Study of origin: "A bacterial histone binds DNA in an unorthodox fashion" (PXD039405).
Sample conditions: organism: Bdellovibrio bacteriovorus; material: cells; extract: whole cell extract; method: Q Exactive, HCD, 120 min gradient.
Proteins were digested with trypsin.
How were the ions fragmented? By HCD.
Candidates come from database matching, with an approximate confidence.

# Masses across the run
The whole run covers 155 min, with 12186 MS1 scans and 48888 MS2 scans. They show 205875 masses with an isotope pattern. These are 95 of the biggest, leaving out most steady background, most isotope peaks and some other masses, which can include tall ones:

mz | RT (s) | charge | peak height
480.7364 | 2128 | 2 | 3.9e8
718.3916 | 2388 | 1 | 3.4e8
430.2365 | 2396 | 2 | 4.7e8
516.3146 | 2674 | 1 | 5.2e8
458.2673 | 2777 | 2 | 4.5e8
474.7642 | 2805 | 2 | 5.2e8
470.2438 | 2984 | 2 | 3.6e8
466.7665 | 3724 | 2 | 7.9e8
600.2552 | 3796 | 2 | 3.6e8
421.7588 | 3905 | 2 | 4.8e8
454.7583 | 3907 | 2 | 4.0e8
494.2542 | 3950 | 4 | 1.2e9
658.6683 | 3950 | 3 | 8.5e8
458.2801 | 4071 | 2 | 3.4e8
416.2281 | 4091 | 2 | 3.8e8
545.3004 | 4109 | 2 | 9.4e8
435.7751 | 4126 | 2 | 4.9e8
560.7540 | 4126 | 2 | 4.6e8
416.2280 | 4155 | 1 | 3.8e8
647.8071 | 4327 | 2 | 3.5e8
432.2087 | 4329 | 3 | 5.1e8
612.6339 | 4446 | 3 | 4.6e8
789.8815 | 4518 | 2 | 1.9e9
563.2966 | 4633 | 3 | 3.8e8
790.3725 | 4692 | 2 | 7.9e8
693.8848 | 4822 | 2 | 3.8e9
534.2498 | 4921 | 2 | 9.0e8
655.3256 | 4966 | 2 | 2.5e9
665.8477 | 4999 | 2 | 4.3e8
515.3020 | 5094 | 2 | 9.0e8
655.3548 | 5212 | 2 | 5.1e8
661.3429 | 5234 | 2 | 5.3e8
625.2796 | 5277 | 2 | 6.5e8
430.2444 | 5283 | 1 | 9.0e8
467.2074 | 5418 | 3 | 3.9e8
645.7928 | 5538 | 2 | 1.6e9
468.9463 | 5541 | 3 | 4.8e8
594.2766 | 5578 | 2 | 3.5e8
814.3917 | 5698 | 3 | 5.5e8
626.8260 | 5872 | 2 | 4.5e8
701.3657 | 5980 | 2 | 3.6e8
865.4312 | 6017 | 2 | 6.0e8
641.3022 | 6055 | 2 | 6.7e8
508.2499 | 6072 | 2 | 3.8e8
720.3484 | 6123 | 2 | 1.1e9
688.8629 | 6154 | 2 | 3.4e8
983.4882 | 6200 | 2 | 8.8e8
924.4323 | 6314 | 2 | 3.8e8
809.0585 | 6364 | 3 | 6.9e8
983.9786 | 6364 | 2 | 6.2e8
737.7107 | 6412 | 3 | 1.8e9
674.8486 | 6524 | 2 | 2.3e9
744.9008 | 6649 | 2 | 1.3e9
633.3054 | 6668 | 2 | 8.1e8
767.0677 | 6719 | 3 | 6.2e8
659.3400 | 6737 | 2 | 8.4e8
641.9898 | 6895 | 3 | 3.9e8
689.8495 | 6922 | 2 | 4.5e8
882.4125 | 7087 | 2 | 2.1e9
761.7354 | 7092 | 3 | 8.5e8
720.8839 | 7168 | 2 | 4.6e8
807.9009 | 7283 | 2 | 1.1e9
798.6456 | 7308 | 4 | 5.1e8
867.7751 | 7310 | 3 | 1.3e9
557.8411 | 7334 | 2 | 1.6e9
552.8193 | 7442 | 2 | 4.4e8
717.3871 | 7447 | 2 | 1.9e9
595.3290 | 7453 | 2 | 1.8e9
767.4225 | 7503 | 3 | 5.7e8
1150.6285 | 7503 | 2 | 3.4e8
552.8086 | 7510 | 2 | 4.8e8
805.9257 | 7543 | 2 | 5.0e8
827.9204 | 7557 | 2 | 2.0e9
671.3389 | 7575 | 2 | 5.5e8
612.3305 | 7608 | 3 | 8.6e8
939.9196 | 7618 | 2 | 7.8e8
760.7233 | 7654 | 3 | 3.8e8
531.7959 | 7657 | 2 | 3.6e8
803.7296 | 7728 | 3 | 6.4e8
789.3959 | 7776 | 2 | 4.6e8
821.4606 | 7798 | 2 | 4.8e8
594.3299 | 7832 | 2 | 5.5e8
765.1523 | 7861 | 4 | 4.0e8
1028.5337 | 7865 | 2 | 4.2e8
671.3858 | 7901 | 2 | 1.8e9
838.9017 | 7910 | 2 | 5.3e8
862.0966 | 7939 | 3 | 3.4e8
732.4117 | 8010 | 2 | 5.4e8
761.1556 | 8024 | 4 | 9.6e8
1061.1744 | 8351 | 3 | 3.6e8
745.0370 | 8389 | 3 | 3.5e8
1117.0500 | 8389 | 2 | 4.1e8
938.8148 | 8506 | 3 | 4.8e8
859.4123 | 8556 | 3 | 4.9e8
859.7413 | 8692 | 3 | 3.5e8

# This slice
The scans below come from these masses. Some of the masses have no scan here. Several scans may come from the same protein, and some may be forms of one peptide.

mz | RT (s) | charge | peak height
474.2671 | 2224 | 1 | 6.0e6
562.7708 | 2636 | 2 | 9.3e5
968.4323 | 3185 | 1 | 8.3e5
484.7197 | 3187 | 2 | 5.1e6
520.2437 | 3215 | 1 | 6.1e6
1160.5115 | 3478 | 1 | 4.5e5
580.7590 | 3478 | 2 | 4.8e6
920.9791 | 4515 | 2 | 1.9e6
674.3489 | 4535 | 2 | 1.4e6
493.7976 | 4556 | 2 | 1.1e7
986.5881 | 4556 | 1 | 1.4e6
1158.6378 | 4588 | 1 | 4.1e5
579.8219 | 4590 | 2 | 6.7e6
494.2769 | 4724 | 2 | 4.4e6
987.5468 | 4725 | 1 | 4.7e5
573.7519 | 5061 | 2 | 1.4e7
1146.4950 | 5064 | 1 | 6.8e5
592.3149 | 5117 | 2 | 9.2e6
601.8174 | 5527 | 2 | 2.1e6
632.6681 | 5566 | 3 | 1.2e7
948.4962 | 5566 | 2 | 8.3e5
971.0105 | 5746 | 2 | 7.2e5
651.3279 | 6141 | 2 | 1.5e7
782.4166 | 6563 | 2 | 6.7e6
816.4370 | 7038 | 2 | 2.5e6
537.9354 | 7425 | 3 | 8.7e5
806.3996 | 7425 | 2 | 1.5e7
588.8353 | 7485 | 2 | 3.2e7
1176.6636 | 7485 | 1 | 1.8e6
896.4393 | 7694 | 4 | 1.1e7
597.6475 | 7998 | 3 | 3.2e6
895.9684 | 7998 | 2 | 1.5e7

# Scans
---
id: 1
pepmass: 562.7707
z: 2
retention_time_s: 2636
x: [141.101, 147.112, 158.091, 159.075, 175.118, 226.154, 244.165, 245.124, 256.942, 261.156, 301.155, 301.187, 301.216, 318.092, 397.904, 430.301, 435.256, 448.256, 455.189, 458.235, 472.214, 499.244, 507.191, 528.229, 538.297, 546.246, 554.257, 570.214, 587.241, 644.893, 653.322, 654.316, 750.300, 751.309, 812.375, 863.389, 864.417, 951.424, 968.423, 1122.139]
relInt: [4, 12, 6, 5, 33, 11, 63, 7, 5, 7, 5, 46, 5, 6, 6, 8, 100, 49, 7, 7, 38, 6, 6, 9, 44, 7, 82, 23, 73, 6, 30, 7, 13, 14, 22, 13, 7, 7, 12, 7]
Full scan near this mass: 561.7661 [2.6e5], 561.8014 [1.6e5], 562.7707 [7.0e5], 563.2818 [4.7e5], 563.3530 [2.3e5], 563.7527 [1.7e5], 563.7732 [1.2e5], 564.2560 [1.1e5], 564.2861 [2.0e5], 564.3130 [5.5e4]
Peak identities: y1+ 175.118, y4+ 538.297, y5+ 653.322, y8+ 968.423, b4+ 472.214, b5+ 587.241, b6+ 750.300, b7+ 863.389, y1-NH3+ 158.091, y2-NH3+ 245.124, b4-NH3+ 455.189, b5-NH3+ 570.214, parent-NH3++ 554.257
Peptide: READDYISR
Match confidence: 99%
Competing matches: none found

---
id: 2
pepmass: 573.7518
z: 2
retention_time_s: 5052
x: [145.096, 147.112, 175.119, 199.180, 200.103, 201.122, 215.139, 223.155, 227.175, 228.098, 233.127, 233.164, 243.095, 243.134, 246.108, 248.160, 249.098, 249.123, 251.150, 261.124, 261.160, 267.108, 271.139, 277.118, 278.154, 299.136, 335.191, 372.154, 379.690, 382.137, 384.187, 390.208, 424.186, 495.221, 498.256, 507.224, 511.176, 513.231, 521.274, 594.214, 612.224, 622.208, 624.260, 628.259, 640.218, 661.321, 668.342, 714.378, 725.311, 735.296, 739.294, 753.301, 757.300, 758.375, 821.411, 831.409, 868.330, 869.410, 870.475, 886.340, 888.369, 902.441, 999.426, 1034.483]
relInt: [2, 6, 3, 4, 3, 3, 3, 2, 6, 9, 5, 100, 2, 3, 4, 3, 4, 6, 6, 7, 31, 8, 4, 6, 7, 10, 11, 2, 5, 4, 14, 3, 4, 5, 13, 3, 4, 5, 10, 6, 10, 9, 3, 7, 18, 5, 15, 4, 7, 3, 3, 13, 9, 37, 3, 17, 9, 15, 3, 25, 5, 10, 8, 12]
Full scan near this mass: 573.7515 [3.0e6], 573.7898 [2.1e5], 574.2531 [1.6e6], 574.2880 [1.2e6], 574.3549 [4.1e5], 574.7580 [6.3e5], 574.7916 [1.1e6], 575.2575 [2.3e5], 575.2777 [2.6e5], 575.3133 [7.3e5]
Peak identities: y3+ 384.187, y4+ 513.231, y5+ 628.259, y6+ 757.300, y7+ 886.340, y8+ 999.426, b2+ 261.160, b3+ 390.208, y4-H2O+ 495.221, y6-H2O+ 739.294, y7-H2O+ 868.330, a2+ 233.164, internal DEH 382.137, internal EDEH 511.176
Peptide: FLEEDEHLD
Match confidence: 99%
Competing matches: none found
Likely also present: SGTAYFGSVMK [z=2] - y1+ 147.112, b3+ 246.108, y2+ 278.154, y5+ 521.274, y6+ 668.342, y7+ 831.409, y8+ 902.441

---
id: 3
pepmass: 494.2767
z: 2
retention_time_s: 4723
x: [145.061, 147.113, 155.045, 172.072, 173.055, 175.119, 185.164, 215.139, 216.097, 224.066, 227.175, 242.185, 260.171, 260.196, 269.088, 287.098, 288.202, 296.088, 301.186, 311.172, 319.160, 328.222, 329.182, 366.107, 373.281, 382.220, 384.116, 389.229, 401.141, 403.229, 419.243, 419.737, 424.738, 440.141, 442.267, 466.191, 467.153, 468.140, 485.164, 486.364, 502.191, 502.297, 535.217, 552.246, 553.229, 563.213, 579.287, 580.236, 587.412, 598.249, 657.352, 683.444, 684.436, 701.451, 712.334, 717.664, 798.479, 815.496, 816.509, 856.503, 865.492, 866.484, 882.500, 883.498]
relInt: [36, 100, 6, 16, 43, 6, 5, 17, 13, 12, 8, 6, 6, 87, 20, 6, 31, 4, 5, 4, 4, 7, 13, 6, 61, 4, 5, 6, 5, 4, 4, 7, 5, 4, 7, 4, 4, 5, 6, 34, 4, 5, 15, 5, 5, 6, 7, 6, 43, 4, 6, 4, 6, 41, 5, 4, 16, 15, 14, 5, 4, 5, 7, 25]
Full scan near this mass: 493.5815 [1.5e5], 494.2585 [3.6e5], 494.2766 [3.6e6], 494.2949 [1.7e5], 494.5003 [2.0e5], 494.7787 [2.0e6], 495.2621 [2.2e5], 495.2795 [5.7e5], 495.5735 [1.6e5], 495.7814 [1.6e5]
Peak identities: y1+ 147.113, y2+ 260.196, y3+ 373.281, y4+ 486.364, y5+ 587.412, y6+ 701.451, y7+ 815.496, b2+ 173.055, b3+ 287.098, b4+ 401.141, b5+ 502.191, y2-H2O+ 242.185, y6-H2O+ 683.444, b2-H2O+ 155.045, b3-H2O+ 269.088, b4-NH3+ 384.116, b5-NH3+ 485.164, b6-NH3+ 598.249, a2+ 145.061, internal GN 172.072, internal TL 215.139, internal NT 216.097, internal LL 227.175, internal NTL-H2O 311.172, internal TLL 328.222, internal NTL 329.182, internal NTLL 442.267
Peptide: DGNNTLLLK
Match confidence: 99%
Competing matches: none found

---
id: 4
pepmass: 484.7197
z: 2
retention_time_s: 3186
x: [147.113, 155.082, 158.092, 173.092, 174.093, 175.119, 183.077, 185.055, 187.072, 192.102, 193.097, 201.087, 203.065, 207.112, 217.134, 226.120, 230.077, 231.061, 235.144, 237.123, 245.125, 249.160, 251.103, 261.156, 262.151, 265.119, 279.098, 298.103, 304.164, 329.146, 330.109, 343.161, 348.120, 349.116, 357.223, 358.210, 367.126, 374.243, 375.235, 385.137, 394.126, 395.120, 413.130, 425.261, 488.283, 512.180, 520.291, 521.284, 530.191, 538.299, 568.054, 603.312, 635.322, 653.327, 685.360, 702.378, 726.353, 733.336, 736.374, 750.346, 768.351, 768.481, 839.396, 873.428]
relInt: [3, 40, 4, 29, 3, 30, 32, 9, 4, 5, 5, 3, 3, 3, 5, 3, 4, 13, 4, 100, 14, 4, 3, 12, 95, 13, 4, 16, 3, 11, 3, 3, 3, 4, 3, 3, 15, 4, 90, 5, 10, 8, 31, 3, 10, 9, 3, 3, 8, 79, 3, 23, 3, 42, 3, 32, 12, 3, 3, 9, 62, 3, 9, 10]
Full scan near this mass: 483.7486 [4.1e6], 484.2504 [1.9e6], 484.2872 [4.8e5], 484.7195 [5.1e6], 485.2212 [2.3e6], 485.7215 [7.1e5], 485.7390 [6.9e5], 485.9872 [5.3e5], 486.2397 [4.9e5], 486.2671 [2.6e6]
Against scan 1, the neutral mass is about 156.10 Da lighter. Recurring here: that scan's y1+, y4+ and y5+.
Peak identities: y1+ 175.119, y2+ 262.151, y3+ 375.235, y4+ 538.299, y5+ 653.327, y6+ 768.351, y7+ 839.396, b2+ 201.087, y1-NH3+ 158.092, y2-NH3+ 245.125, y3-H2O+ 357.223, y3-NH3+ 358.210, y4-H2O+ 520.291, y5-H2O+ 635.322, y6-H2O+ 750.346, b2-H2O+ 183.077, b3-H2O+ 298.103, b4-H2O+ 413.130, a2+ 173.092, internal AD 187.072, internal DD-CO 203.065, internal DD 231.061, internal DY-CO 251.103, internal DY 279.098, internal DDY 394.126
Peptide: EADDYISR
Match confidence: 99%
Competing matches: none found

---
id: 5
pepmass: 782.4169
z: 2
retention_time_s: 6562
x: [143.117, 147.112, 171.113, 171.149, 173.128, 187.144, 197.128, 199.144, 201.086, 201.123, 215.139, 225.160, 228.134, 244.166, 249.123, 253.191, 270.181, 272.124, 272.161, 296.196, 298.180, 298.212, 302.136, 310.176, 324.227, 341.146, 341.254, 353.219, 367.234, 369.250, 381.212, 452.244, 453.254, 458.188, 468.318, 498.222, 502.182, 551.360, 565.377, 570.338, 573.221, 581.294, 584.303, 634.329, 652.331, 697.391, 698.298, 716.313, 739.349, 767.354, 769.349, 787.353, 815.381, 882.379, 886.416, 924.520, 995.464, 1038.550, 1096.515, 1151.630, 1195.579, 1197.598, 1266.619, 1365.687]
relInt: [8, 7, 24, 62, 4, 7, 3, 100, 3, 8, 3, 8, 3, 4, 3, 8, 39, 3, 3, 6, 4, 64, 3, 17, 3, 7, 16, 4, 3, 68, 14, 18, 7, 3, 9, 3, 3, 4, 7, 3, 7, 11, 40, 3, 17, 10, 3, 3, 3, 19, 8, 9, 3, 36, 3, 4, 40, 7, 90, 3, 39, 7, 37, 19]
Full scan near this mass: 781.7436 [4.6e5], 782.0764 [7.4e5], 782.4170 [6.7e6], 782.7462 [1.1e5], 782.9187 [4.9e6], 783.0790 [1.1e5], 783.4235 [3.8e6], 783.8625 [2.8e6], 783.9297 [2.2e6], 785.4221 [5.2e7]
Peak identities: y1+ 147.112, y2+ 310.176, y3+ 381.212, y4+ 452.244, y5+ 581.294, y6+ 652.331, y7+ 767.354, y8+ 882.379, y9+ 995.464, y10+ 1096.515, y11+ 1195.579, y12+ 1266.619, y13+ 1365.687, b2+ 199.144, b3+ 298.212, b4+ 369.250, b5+ 468.318, b6-H2O+ 551.360, a2+ 171.149, a4+ 341.254, internal VA-CO 143.117, internal VA 171.113, internal VT-CO 173.128, internal TL-CO 187.144, internal TL-H2O 197.128, internal AE 201.086, internal VT 201.123, internal TL 215.139, internal VVA 270.181, internal AEA 272.124, internal AVT 272.161
Peptide: VVVAVTLDDAEAAYK
Match confidence: 99%
Competing matches: none found

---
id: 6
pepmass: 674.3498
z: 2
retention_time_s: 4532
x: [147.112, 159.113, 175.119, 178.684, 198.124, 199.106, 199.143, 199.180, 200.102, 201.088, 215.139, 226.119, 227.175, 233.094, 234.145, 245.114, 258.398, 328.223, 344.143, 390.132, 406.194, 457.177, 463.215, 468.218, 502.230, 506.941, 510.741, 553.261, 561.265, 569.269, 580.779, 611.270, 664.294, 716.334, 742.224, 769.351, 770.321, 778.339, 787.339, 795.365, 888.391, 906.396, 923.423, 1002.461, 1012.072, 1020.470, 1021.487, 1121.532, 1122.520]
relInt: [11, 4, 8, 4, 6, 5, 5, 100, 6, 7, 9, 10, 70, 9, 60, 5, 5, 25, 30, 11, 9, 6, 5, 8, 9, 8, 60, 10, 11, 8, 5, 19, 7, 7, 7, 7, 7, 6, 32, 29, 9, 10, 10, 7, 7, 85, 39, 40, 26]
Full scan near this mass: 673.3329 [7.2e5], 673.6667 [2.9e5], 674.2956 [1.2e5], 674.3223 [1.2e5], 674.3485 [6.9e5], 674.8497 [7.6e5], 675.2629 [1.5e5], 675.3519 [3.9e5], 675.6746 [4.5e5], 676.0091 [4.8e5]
Peak identities: y1+ 147.112, y2+ 234.145, y4+ 406.194, y5+ 553.261, y7+ 795.365, y8+ 923.423, y9+ 1020.470, y9++ 510.741, y10+ 1121.532, y10++ 561.265, b2+ 227.175, b3+ 328.223, y6-NH3+ 664.294, y7-NH3+ 778.339, y8-NH3+ 906.396, y9-H2O+ 1002.461, y9-NH3++ 502.230, a2+ 199.180, internal PQ-CO 198.124, internal TP 199.106, internal IT 215.139, internal PQ 226.119, internal PQNQ 468.218
Peptide: LITPQNQFGN(deam)SK
Match confidence: 98%
Competing matches: none found

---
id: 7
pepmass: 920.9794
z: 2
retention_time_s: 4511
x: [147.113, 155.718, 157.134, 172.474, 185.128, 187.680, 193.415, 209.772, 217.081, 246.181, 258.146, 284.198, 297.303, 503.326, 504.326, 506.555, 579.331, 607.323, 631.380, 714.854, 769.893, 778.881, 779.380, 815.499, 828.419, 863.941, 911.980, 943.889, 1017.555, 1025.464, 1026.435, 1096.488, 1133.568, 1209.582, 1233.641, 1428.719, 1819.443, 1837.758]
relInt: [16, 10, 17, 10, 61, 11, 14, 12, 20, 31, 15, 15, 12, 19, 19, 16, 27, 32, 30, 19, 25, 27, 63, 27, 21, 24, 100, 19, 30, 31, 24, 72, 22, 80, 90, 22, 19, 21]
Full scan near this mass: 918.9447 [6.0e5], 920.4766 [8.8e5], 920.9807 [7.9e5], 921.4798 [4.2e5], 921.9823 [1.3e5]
Peak identities: y1+ 147.113, y2+ 246.181, y5+ 503.326, y6+ 631.380, y8+ 815.499, y10+ 1017.555, y12+ 1233.641, y15++ 778.881, y16++ 828.419, y17++ 863.941, b2+ 185.128, b3+ 284.198, b6+ 607.323, b10+ 1025.464, b11+ 1096.488, b12+ 1209.582, a2+ 157.134, a6+ 579.331, parent-NH3++ 911.980, internal SGL 258.146, y5+ isotope 504.326, y15++ isotope 779.380
Peptide: IAVEGHTDSDAIQSGLVK via the M+1 peak
Match confidence: 99%
Competing matches: none found

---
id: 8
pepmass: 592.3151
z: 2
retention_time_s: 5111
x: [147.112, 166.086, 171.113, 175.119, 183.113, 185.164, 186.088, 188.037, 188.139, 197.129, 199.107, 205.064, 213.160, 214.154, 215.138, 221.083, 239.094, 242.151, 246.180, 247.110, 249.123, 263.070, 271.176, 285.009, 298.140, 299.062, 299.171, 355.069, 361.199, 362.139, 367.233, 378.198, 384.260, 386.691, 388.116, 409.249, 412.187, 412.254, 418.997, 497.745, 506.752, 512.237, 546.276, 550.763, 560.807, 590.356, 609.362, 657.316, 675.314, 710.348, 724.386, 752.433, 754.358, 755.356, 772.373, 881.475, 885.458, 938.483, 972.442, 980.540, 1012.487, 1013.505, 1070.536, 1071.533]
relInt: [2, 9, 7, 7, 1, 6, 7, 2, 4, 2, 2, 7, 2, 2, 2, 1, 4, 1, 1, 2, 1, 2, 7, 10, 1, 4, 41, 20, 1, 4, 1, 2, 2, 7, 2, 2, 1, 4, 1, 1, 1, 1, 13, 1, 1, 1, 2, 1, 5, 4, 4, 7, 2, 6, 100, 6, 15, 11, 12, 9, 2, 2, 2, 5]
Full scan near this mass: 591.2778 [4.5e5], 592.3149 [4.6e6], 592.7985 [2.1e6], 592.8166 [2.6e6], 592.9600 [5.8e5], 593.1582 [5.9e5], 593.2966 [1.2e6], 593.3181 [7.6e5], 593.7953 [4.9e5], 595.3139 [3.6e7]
Peak identities: y1+ 175.119, y2+ 361.199, y4+ 546.276, y5+ 675.314, y6+ 772.373, y6++ 386.691, y7+ 885.458, y8+ 1013.505, y9+ 1070.536, b2+ 171.113, b3+ 299.171, b4+ 412.254, y5-H2O+ 657.316, y6-H2O+ 754.358, y6-NH3+ 755.356, a3+ 271.176, a4+ 384.260, internal GQ 186.088, internal QL-CO 214.154, internal QL 242.151
Peptide: LGQLPEGQWR
Match confidence: 99%
Competing matches: none found

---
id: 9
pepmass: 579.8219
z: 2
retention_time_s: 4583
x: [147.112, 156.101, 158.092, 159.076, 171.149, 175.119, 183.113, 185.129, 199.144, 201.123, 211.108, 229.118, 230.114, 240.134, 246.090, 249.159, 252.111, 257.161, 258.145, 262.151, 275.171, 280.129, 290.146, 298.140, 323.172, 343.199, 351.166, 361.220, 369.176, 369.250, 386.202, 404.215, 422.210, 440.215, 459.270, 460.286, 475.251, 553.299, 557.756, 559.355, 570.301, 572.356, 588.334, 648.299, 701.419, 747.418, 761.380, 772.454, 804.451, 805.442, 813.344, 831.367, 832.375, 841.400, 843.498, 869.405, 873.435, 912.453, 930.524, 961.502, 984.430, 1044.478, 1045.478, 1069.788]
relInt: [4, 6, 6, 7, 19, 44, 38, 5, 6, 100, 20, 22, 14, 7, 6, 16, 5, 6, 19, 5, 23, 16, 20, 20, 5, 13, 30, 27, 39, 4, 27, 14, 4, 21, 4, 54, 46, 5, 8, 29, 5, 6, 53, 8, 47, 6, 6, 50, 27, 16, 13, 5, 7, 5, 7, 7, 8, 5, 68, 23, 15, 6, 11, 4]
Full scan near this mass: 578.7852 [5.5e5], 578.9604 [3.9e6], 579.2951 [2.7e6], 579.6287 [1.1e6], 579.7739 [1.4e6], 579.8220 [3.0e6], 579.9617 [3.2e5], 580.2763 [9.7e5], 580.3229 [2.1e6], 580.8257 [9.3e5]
Peak identities: y1+ 147.112, y2+ 275.171, y3+ 404.215, y4+ 475.251, y5+ 588.334, y6+ 701.419, y7+ 772.454, y8+ 843.498, y9+ 930.524, b2+ 229.118, y2-H2O+ 257.161, y2-NH3+ 258.145, y3-H2O+ 386.202, b2-H2O+ 211.108, b3-H2O+ 298.140, b4-H2O+ 369.176, b5-H2O+ 440.215, b6-H2O+ 553.299, a2+ 201.123, internal SA 159.076, internal AL 185.129, internal SAA 230.114, internal SAAL 343.199, internal AALL 369.250
Peptide: EVSAALLAEQK
Match confidence: 99%
Competing matches: none found
Likely also present: YIGGHSDTVGGMVVVSR [z=3] - y1+ 175.119, y2+ 262.151, y3+ 361.220, y4+ 460.286, y5+ 559.355, y7+ 747.418, b8+ 831.367, b11+ 1044.478

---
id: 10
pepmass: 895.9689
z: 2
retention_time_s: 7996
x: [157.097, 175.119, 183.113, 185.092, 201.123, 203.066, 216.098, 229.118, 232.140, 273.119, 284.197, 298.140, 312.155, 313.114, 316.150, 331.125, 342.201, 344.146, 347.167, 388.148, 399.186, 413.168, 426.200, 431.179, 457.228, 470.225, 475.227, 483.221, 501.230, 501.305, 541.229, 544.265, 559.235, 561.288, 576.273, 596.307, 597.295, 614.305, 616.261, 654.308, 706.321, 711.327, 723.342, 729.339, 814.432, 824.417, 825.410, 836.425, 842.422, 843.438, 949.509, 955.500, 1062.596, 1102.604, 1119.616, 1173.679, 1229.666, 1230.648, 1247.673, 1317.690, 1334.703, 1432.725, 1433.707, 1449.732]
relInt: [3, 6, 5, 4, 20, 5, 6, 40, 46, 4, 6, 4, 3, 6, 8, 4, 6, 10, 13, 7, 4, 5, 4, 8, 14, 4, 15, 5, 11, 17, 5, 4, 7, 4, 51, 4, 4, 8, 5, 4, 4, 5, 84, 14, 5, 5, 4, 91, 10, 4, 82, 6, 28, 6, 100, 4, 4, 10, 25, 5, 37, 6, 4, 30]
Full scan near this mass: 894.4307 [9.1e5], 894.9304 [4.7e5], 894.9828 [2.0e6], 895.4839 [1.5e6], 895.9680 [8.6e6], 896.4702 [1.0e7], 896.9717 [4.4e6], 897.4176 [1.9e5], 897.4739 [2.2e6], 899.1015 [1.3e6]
Peak identities: y1+ 175.119, y2+ 232.140, y3+ 347.167, y4+ 475.227, y5+ 576.273, y6+ 723.342, y7+ 836.425, y8+ 949.509, y9+ 1062.596, y10+ 1119.616, y11+ 1247.673, y12+ 1334.703, y13+ 1449.732, b2+ 229.118, b3+ 342.201, b4+ 457.228, b5+ 544.265, b7+ 729.339, b8+ 842.422, b9+ 955.500, y6-NH3+ 706.321, y11-H2O+ 1229.666, y11-NH3+ 1230.648, y12-NH3+ 1317.690, b6-H2O+ 654.308, b7-H2O+ 711.327, b8-H2O+ 824.417, a2+ 201.123, a8+ 814.432, internal DS 203.066, internal SQ 216.098, internal SQG 273.119, internal GLL 284.197, internal IDS-H2O 298.140, internal DSQ-H2O 313.114, internal IDS 316.150, internal DSQ 331.125, internal DID 344.146, internal DSQG 388.148, internal DIDS 431.179
Peptide: LDIDSQGLLLFTQDGR
Match confidence: 99%
Competing matches: none found

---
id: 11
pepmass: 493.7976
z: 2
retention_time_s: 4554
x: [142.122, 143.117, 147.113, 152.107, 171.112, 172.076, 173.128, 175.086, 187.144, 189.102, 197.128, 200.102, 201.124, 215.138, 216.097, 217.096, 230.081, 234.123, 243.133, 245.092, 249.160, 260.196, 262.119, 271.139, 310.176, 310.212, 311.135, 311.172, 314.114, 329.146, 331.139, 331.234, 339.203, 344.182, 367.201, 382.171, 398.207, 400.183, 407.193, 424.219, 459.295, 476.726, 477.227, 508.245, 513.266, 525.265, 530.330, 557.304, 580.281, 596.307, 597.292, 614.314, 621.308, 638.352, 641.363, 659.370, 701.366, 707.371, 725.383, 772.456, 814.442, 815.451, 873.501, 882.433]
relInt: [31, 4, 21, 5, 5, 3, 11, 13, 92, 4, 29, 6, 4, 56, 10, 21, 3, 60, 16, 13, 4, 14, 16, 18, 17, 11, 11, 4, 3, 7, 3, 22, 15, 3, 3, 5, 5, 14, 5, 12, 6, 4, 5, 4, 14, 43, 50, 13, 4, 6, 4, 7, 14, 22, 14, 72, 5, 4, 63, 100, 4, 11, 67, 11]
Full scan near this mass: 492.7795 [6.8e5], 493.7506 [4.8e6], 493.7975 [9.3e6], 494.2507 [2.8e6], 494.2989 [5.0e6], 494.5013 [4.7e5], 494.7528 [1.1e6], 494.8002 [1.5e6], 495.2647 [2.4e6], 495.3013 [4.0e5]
Peak identities: y1+ 147.113, y2+ 260.196, y3+ 331.234, y4+ 459.295, y5+ 530.330, y6+ 659.370, y7+ 772.456, y8+ 873.501, b2+ 215.138, y6-H2O+ 641.363, b2-H2O+ 197.128, b3-H2O+ 310.212, b6-H2O+ 638.352, a2+ 187.144, internal AQ 200.102, internal LE 243.133, internal AQA 271.139, internal EAQ-H2O 311.135, internal EAQ 329.146, internal TLE 344.182, internal EAQA 400.183
Peptide: ITLEAQALK
Match confidence: 99%
Competing matches: none found

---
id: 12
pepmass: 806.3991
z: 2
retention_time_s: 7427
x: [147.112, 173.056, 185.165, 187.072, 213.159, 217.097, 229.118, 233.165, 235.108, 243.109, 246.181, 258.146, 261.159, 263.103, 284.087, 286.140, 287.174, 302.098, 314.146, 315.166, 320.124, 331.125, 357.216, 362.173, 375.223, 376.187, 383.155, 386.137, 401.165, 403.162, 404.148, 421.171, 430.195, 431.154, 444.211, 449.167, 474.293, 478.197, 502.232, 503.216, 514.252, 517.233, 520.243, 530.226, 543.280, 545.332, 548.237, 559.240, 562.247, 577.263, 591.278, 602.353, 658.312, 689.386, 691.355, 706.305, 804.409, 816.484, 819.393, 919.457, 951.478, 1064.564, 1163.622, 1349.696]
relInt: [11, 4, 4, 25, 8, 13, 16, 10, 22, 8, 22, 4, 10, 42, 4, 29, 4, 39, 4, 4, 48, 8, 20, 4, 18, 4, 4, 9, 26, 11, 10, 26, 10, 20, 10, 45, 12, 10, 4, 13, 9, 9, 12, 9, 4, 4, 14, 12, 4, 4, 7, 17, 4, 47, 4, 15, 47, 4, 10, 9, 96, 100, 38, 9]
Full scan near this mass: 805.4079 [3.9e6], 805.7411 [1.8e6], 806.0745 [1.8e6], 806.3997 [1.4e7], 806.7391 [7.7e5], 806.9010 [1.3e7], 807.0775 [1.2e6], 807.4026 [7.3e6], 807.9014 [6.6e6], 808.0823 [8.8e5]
Peak identities: y1+ 147.112, y2+ 246.181, y3+ 375.223, y4+ 474.293, y5+ 545.332, y6+ 602.353, y7+ 689.386, y8+ 804.409, y9+ 951.478, y10+ 1064.564, y11+ 1163.622, y13+ 1349.696, b2+ 263.103, b3+ 320.124, b4+ 449.167, b5+ 548.237, y3-H2O+ 357.216, b4-H2O+ 431.154, b5-H2O+ 530.226, a2+ 235.108, a4+ 421.171, a5+ 520.243, internal DG 173.056, internal VL-CO 185.165, internal GE 187.072, internal VL 213.159, internal EV 229.118, internal LF-CO 233.165, internal LF 261.159, internal DGE-H2O 284.087, internal GEV 286.140, internal DGE 302.098, internal SGAV 315.166, internal DSGA 331.125, internal LFD 376.187, internal DGEV 401.165
Peptide: FDGEVLFDSGAVEVK
Match confidence: 99%
Competing matches: none found

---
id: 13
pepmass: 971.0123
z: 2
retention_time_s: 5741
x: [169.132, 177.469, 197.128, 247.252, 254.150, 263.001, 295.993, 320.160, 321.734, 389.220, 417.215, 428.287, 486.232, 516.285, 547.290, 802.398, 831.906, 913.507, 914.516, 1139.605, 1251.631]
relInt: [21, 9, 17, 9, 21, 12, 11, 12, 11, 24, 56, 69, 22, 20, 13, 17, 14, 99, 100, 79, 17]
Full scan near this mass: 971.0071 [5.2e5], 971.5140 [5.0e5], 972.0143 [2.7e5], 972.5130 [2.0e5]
Peak identities: y4+ 428.287, y8+ 913.507, y10+ 1139.605, b2+ 197.128, b3+ 254.150, b4+ 417.215, b5+ 516.285, b8+ 802.398, a2+ 169.132, a4+ 389.220, internal VGY 320.160, internal PPYQ 486.232, y8+ isotope 914.516
Peptide: PVGYVSAQPEPPYQPAIK
Match confidence: 90%
Competing matches: none found

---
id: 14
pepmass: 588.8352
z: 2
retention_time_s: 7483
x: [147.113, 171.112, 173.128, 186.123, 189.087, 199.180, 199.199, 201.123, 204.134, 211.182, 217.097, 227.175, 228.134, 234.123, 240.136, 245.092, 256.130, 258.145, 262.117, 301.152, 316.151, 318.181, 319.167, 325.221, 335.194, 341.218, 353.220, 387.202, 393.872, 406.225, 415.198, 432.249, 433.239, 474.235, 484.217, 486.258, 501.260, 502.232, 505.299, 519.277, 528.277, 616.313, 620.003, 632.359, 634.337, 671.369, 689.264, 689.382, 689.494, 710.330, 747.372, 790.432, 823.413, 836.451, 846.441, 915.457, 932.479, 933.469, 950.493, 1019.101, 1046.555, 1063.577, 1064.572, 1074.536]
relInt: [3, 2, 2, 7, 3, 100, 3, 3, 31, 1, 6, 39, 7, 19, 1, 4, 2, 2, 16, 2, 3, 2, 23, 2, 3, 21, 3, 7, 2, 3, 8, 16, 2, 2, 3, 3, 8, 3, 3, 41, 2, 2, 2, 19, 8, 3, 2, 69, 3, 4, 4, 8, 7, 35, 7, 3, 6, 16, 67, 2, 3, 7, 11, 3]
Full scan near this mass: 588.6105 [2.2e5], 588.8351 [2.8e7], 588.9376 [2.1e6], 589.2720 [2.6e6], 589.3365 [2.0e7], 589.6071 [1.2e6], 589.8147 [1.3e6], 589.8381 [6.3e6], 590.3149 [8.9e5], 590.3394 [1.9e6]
Peak identities: y1+ 147.113, y2+ 204.134, y4+ 432.249, y5+ 519.277, y6+ 632.359, y7+ 689.382, y8+ 836.451, y9+ 950.493, y10+ 1063.577, b2+ 227.175, b3+ 341.218, y2-H2O+ 186.123, y3-H2O+ 301.152, y7-H2O+ 671.369, y9-H2O+ 932.479, y9-NH3+ 933.469, y10-NH3+ 1046.555, b5-NH3+ 528.277, a2+ 199.180, internal GL 171.112, internal LS-CO 173.128, internal LS 201.123, internal LN 228.134, internal NF-CO 234.123, internal GLS-H2O 240.136, internal GLS 258.145, internal NF 262.117, internal SLD 316.151, internal FGL 318.181
Peptide: LLNFGLSLDGK
Match confidence: 99%
Competing matches: none found

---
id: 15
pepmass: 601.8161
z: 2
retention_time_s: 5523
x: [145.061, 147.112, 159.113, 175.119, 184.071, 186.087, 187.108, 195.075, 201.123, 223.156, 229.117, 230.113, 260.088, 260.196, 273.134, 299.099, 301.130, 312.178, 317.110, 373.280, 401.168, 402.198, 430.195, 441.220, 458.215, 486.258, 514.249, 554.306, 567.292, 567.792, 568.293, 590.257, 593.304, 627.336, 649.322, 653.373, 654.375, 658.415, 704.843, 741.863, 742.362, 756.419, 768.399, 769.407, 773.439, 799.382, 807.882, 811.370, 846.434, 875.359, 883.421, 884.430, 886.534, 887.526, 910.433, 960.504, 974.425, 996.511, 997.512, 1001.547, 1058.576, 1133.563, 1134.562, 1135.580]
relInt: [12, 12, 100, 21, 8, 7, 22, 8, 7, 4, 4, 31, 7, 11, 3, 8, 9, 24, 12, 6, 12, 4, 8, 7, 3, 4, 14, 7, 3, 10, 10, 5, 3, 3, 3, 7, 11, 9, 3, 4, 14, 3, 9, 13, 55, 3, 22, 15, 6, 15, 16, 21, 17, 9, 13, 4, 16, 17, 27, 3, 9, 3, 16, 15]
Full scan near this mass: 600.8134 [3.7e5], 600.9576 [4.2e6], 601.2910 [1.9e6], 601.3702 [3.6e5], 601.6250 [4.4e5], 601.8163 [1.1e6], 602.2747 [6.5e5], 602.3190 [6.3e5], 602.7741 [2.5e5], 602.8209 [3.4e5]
Peak identities: y1+ 147.112, y2+ 260.196, y3+ 373.280, y6+ 658.415, y7+ 773.439, y8+ 886.534, y9+ 1001.547, y10+ 1058.576, b2+ 145.061, b4+ 317.110, b5+ 430.195, y7-NH3+ 756.419, b3-H2O+ 184.071, b4-H2O+ 299.099, a5+ 402.198, parent-NH3++ 593.304, internal SGD 260.088, internal GDLN(deam) 401.168
Peptide: GSGDLN(deam)GVEIIK
Match confidence: 99%
Competing matches: none found

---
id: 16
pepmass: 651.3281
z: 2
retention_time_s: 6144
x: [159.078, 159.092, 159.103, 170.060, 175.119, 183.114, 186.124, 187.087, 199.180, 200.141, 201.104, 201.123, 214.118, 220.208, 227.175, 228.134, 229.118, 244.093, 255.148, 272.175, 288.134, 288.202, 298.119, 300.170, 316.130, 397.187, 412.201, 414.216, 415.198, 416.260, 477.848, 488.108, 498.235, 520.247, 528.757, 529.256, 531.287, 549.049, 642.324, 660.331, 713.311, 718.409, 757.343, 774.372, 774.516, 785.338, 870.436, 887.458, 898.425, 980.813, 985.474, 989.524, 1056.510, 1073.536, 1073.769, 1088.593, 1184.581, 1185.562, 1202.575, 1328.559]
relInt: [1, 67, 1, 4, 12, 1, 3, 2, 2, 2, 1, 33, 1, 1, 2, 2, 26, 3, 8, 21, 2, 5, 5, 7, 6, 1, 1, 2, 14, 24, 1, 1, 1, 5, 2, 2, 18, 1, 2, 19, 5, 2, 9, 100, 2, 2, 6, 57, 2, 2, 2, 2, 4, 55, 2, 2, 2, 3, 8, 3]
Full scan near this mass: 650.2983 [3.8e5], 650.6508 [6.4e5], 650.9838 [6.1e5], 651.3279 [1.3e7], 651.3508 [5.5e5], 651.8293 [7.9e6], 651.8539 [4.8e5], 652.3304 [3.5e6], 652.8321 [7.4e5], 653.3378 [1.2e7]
Peak identities: y1+ 175.119, y2+ 288.202, y3+ 416.260, y4+ 531.287, y5+ 660.331, y6+ 774.372, y7+ 887.458, y8+ 1073.536, y9+ 1202.575, b2+ 229.118, b3+ 415.198, b5+ 642.324, y6-NH3+ 757.343, y7-NH3+ 870.436, y8-NH3+ 1056.510, y8-NH3++ 528.757, y9-NH3+ 1185.562, b3-H2O+ 397.187, a2+ 201.123, internal LN-CO 200.141, internal LN 228.134, internal NE 244.093, internal WL-CO 272.175, internal EW-CO 288.134, internal EW-H2O 298.119, internal WL 300.170, internal EW 316.130, internal WLN 414.216, Imm-W 159.092, y8-NH3++ isotope 529.256
Peptide: VEWLNEDQLR
Match confidence: 85%
Competing matches: VEWINEDQLR (prob. 10%)
The I/L forms fit the peaks equally well.

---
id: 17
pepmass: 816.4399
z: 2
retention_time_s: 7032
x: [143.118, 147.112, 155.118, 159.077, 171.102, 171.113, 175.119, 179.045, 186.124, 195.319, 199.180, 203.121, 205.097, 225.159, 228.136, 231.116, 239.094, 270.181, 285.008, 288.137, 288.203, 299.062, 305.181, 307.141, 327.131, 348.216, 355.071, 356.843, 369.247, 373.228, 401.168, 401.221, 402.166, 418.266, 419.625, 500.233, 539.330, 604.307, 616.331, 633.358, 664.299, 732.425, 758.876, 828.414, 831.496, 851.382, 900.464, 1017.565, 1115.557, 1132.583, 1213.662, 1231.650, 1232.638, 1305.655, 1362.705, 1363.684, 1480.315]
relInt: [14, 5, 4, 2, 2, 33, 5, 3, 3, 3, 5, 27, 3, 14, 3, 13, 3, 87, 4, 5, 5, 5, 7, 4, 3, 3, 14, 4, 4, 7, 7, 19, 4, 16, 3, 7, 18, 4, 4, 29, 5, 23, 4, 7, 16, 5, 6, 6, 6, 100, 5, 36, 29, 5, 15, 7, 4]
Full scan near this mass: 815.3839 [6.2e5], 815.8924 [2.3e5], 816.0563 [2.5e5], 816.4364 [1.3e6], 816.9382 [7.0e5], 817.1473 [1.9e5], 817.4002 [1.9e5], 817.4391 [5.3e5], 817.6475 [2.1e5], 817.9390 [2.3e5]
Peak identities: y1+ 147.112, y3+ 305.181, y4+ 418.266, y6+ 633.358, y7+ 732.425, y8+ 831.496, y10+ 1017.565, y11+ 1132.583, y12+ 1231.650, y12++ 616.331, y13+ 1362.705, b2+ 171.113, b3+ 270.181, b4+ 401.221, y11-NH3+ 1115.557, a2+ 143.118, a4+ 373.228, internal GT 159.077, internal VM-CO 203.121, internal VM 231.116, internal VN(deam)GE 401.168
Peptide: GLVMVN(deam)GEVVSQLGTK
Match confidence: 99%
Competing matches: none found

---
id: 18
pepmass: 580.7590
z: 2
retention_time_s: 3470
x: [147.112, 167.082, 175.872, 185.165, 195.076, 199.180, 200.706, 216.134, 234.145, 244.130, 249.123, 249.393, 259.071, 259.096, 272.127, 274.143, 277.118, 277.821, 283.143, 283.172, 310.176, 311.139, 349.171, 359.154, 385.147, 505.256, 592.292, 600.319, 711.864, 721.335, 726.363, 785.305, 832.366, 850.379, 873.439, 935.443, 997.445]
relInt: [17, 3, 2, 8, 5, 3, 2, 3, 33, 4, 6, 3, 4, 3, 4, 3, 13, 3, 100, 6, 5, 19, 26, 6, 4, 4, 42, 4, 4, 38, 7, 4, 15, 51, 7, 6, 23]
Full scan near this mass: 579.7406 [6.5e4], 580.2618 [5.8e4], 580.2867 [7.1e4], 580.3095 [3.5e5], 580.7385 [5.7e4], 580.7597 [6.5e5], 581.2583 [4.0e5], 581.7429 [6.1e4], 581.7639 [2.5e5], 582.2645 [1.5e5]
Peak identities: y1+ 147.112, y2+ 234.145, y3+ 349.171, y5+ 505.256, y6+ 592.292, y7+ 721.335, y8+ 850.379, y9+ 997.445, b2+ 311.139, y2-H2O+ 216.134, y5-H2O++ 244.130, y8-H2O+ 832.366, a2+ 283.143, internal FE-CO 249.123, internal FE 277.118, internal SGVD 359.154
Peptide: YFEESGVDSK
Match confidence: 99%
Competing matches: none found

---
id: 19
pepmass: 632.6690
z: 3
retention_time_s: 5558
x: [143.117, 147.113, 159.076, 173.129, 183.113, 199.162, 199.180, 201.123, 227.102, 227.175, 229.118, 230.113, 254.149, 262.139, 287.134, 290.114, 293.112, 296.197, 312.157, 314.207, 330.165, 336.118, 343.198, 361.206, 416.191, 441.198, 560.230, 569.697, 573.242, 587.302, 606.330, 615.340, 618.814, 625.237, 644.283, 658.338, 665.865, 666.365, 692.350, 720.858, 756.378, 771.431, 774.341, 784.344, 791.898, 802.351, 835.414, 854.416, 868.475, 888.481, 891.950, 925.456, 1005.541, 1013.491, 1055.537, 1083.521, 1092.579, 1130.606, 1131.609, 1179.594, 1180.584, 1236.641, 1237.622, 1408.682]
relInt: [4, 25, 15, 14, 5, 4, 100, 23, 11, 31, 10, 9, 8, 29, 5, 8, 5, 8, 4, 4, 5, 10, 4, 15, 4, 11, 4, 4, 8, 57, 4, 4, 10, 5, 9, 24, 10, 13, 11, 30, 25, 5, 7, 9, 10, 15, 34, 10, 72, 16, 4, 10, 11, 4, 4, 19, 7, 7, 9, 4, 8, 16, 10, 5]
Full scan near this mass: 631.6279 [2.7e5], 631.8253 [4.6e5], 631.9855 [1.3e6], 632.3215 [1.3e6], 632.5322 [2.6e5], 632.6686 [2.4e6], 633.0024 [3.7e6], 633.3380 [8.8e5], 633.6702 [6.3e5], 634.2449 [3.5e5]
Peak identities: y1+ 147.113, y2+ 262.139, y3+ 361.206, y5+ 587.302, y6+ 658.338, y7+ 771.431, y8+ 868.475, y9+ 1005.541, y10+ 1092.579, y11+ 1179.594, y12+ 1236.641, y12++ 618.814, y13++ 692.350, y14++ 720.858, y15++ 756.378, y16++ 791.898, y17++ 835.414, y18++ 891.950, b2+ 227.175, b3+ 314.207, y3-H2O+ 343.198, b3-H2O+ 296.197, a2+ 199.180, internal SA 159.076, internal LS-CO 173.129, internal LS-H2O 183.113, internal LS 201.123, internal PE 227.102, internal EV 229.118, internal SAA 230.113, internal SAAG 287.134, internal PEVD 441.198
Peptide: LLSAAGFGSSHPLAPEVDK
Match confidence: 99%
Competing matches: none found

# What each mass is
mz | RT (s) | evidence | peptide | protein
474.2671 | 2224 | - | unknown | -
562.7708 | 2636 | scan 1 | READDYISR | rsuA2
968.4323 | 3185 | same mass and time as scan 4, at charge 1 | EADDYISR | rsuA2
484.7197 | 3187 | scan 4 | EADDYISR | rsuA2
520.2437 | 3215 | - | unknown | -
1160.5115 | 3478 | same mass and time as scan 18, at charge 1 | YFEESGVDSK | motB
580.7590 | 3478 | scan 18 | YFEESGVDSK | motB
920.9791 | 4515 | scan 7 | IAVEGHTDSDAIQSGLVK via the M+1 peak | motB
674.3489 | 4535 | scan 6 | LITPQNQFGN(deam)SK | rsuA2
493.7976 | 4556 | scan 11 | ITLEAQALK | rsuA2
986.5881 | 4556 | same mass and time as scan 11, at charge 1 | ITLEAQALK | rsuA2
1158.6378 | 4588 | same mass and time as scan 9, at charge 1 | EVSAALLAEQK | motB
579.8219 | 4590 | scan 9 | EVSAALLAEQK | motB
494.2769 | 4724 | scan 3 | DGNNTLLLK | motB
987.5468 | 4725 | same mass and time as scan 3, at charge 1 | DGNNTLLLK | motB
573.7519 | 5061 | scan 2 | FLEEDEHLD | rsuA2
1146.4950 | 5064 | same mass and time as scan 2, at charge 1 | FLEEDEHLD | rsuA2
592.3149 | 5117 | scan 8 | LGQLPEGQWR | rsuA2
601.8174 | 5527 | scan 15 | GSGDLN(deam)GVEIIK | motB
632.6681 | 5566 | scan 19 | LLSAAGFGSSHPLAPEVDK | motB
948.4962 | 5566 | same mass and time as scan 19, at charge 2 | LLSAAGFGSSHPLAPEVDK | motB
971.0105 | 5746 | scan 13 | PVGYVSAQPEPPYQPAIK | rsuA2
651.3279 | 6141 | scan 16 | VEWLNEDQLR | rsuA2
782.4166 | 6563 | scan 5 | VVVAVTLDDAEAAYK | motB
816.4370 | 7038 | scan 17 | GLVMVN(deam)GEVVSQLGTK | rsuA2
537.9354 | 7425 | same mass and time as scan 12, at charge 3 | FDGEVLFDSGAVEVK | motB
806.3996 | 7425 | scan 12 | FDGEVLFDSGAVEVK | motB
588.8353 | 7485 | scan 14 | LLNFGLSLDGK | rsuA2
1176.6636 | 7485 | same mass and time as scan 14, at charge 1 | LLNFGLSLDGK | rsuA2
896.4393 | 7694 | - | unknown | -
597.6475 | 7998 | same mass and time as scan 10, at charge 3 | LDIDSQGLLLFTQDGR | rsuA2
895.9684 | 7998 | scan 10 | LDIDSQGLLLFTQDGR | rsuA2

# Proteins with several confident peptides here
- Scans 1, 2, 4, 6, 8, 10, 11, 13, 14, 16 and 17: 11 peptides of Pseudouridylate synthase (rsuA2, Q6MLP0). These scans cover residues 22-46, 53-61, 74-103, 120-135, 166-176, 183-192 and 227-245 of its 245 residues.
- Scans 3, 5, 7, 9, 12, 15, 18 and 19: 8 peptides of Flagellar motor protein MotB (motB, Q6MIX5). These scans cover residues 72-82, 89-124, 147-164, 180-208 and 223-237 of its 319 residues.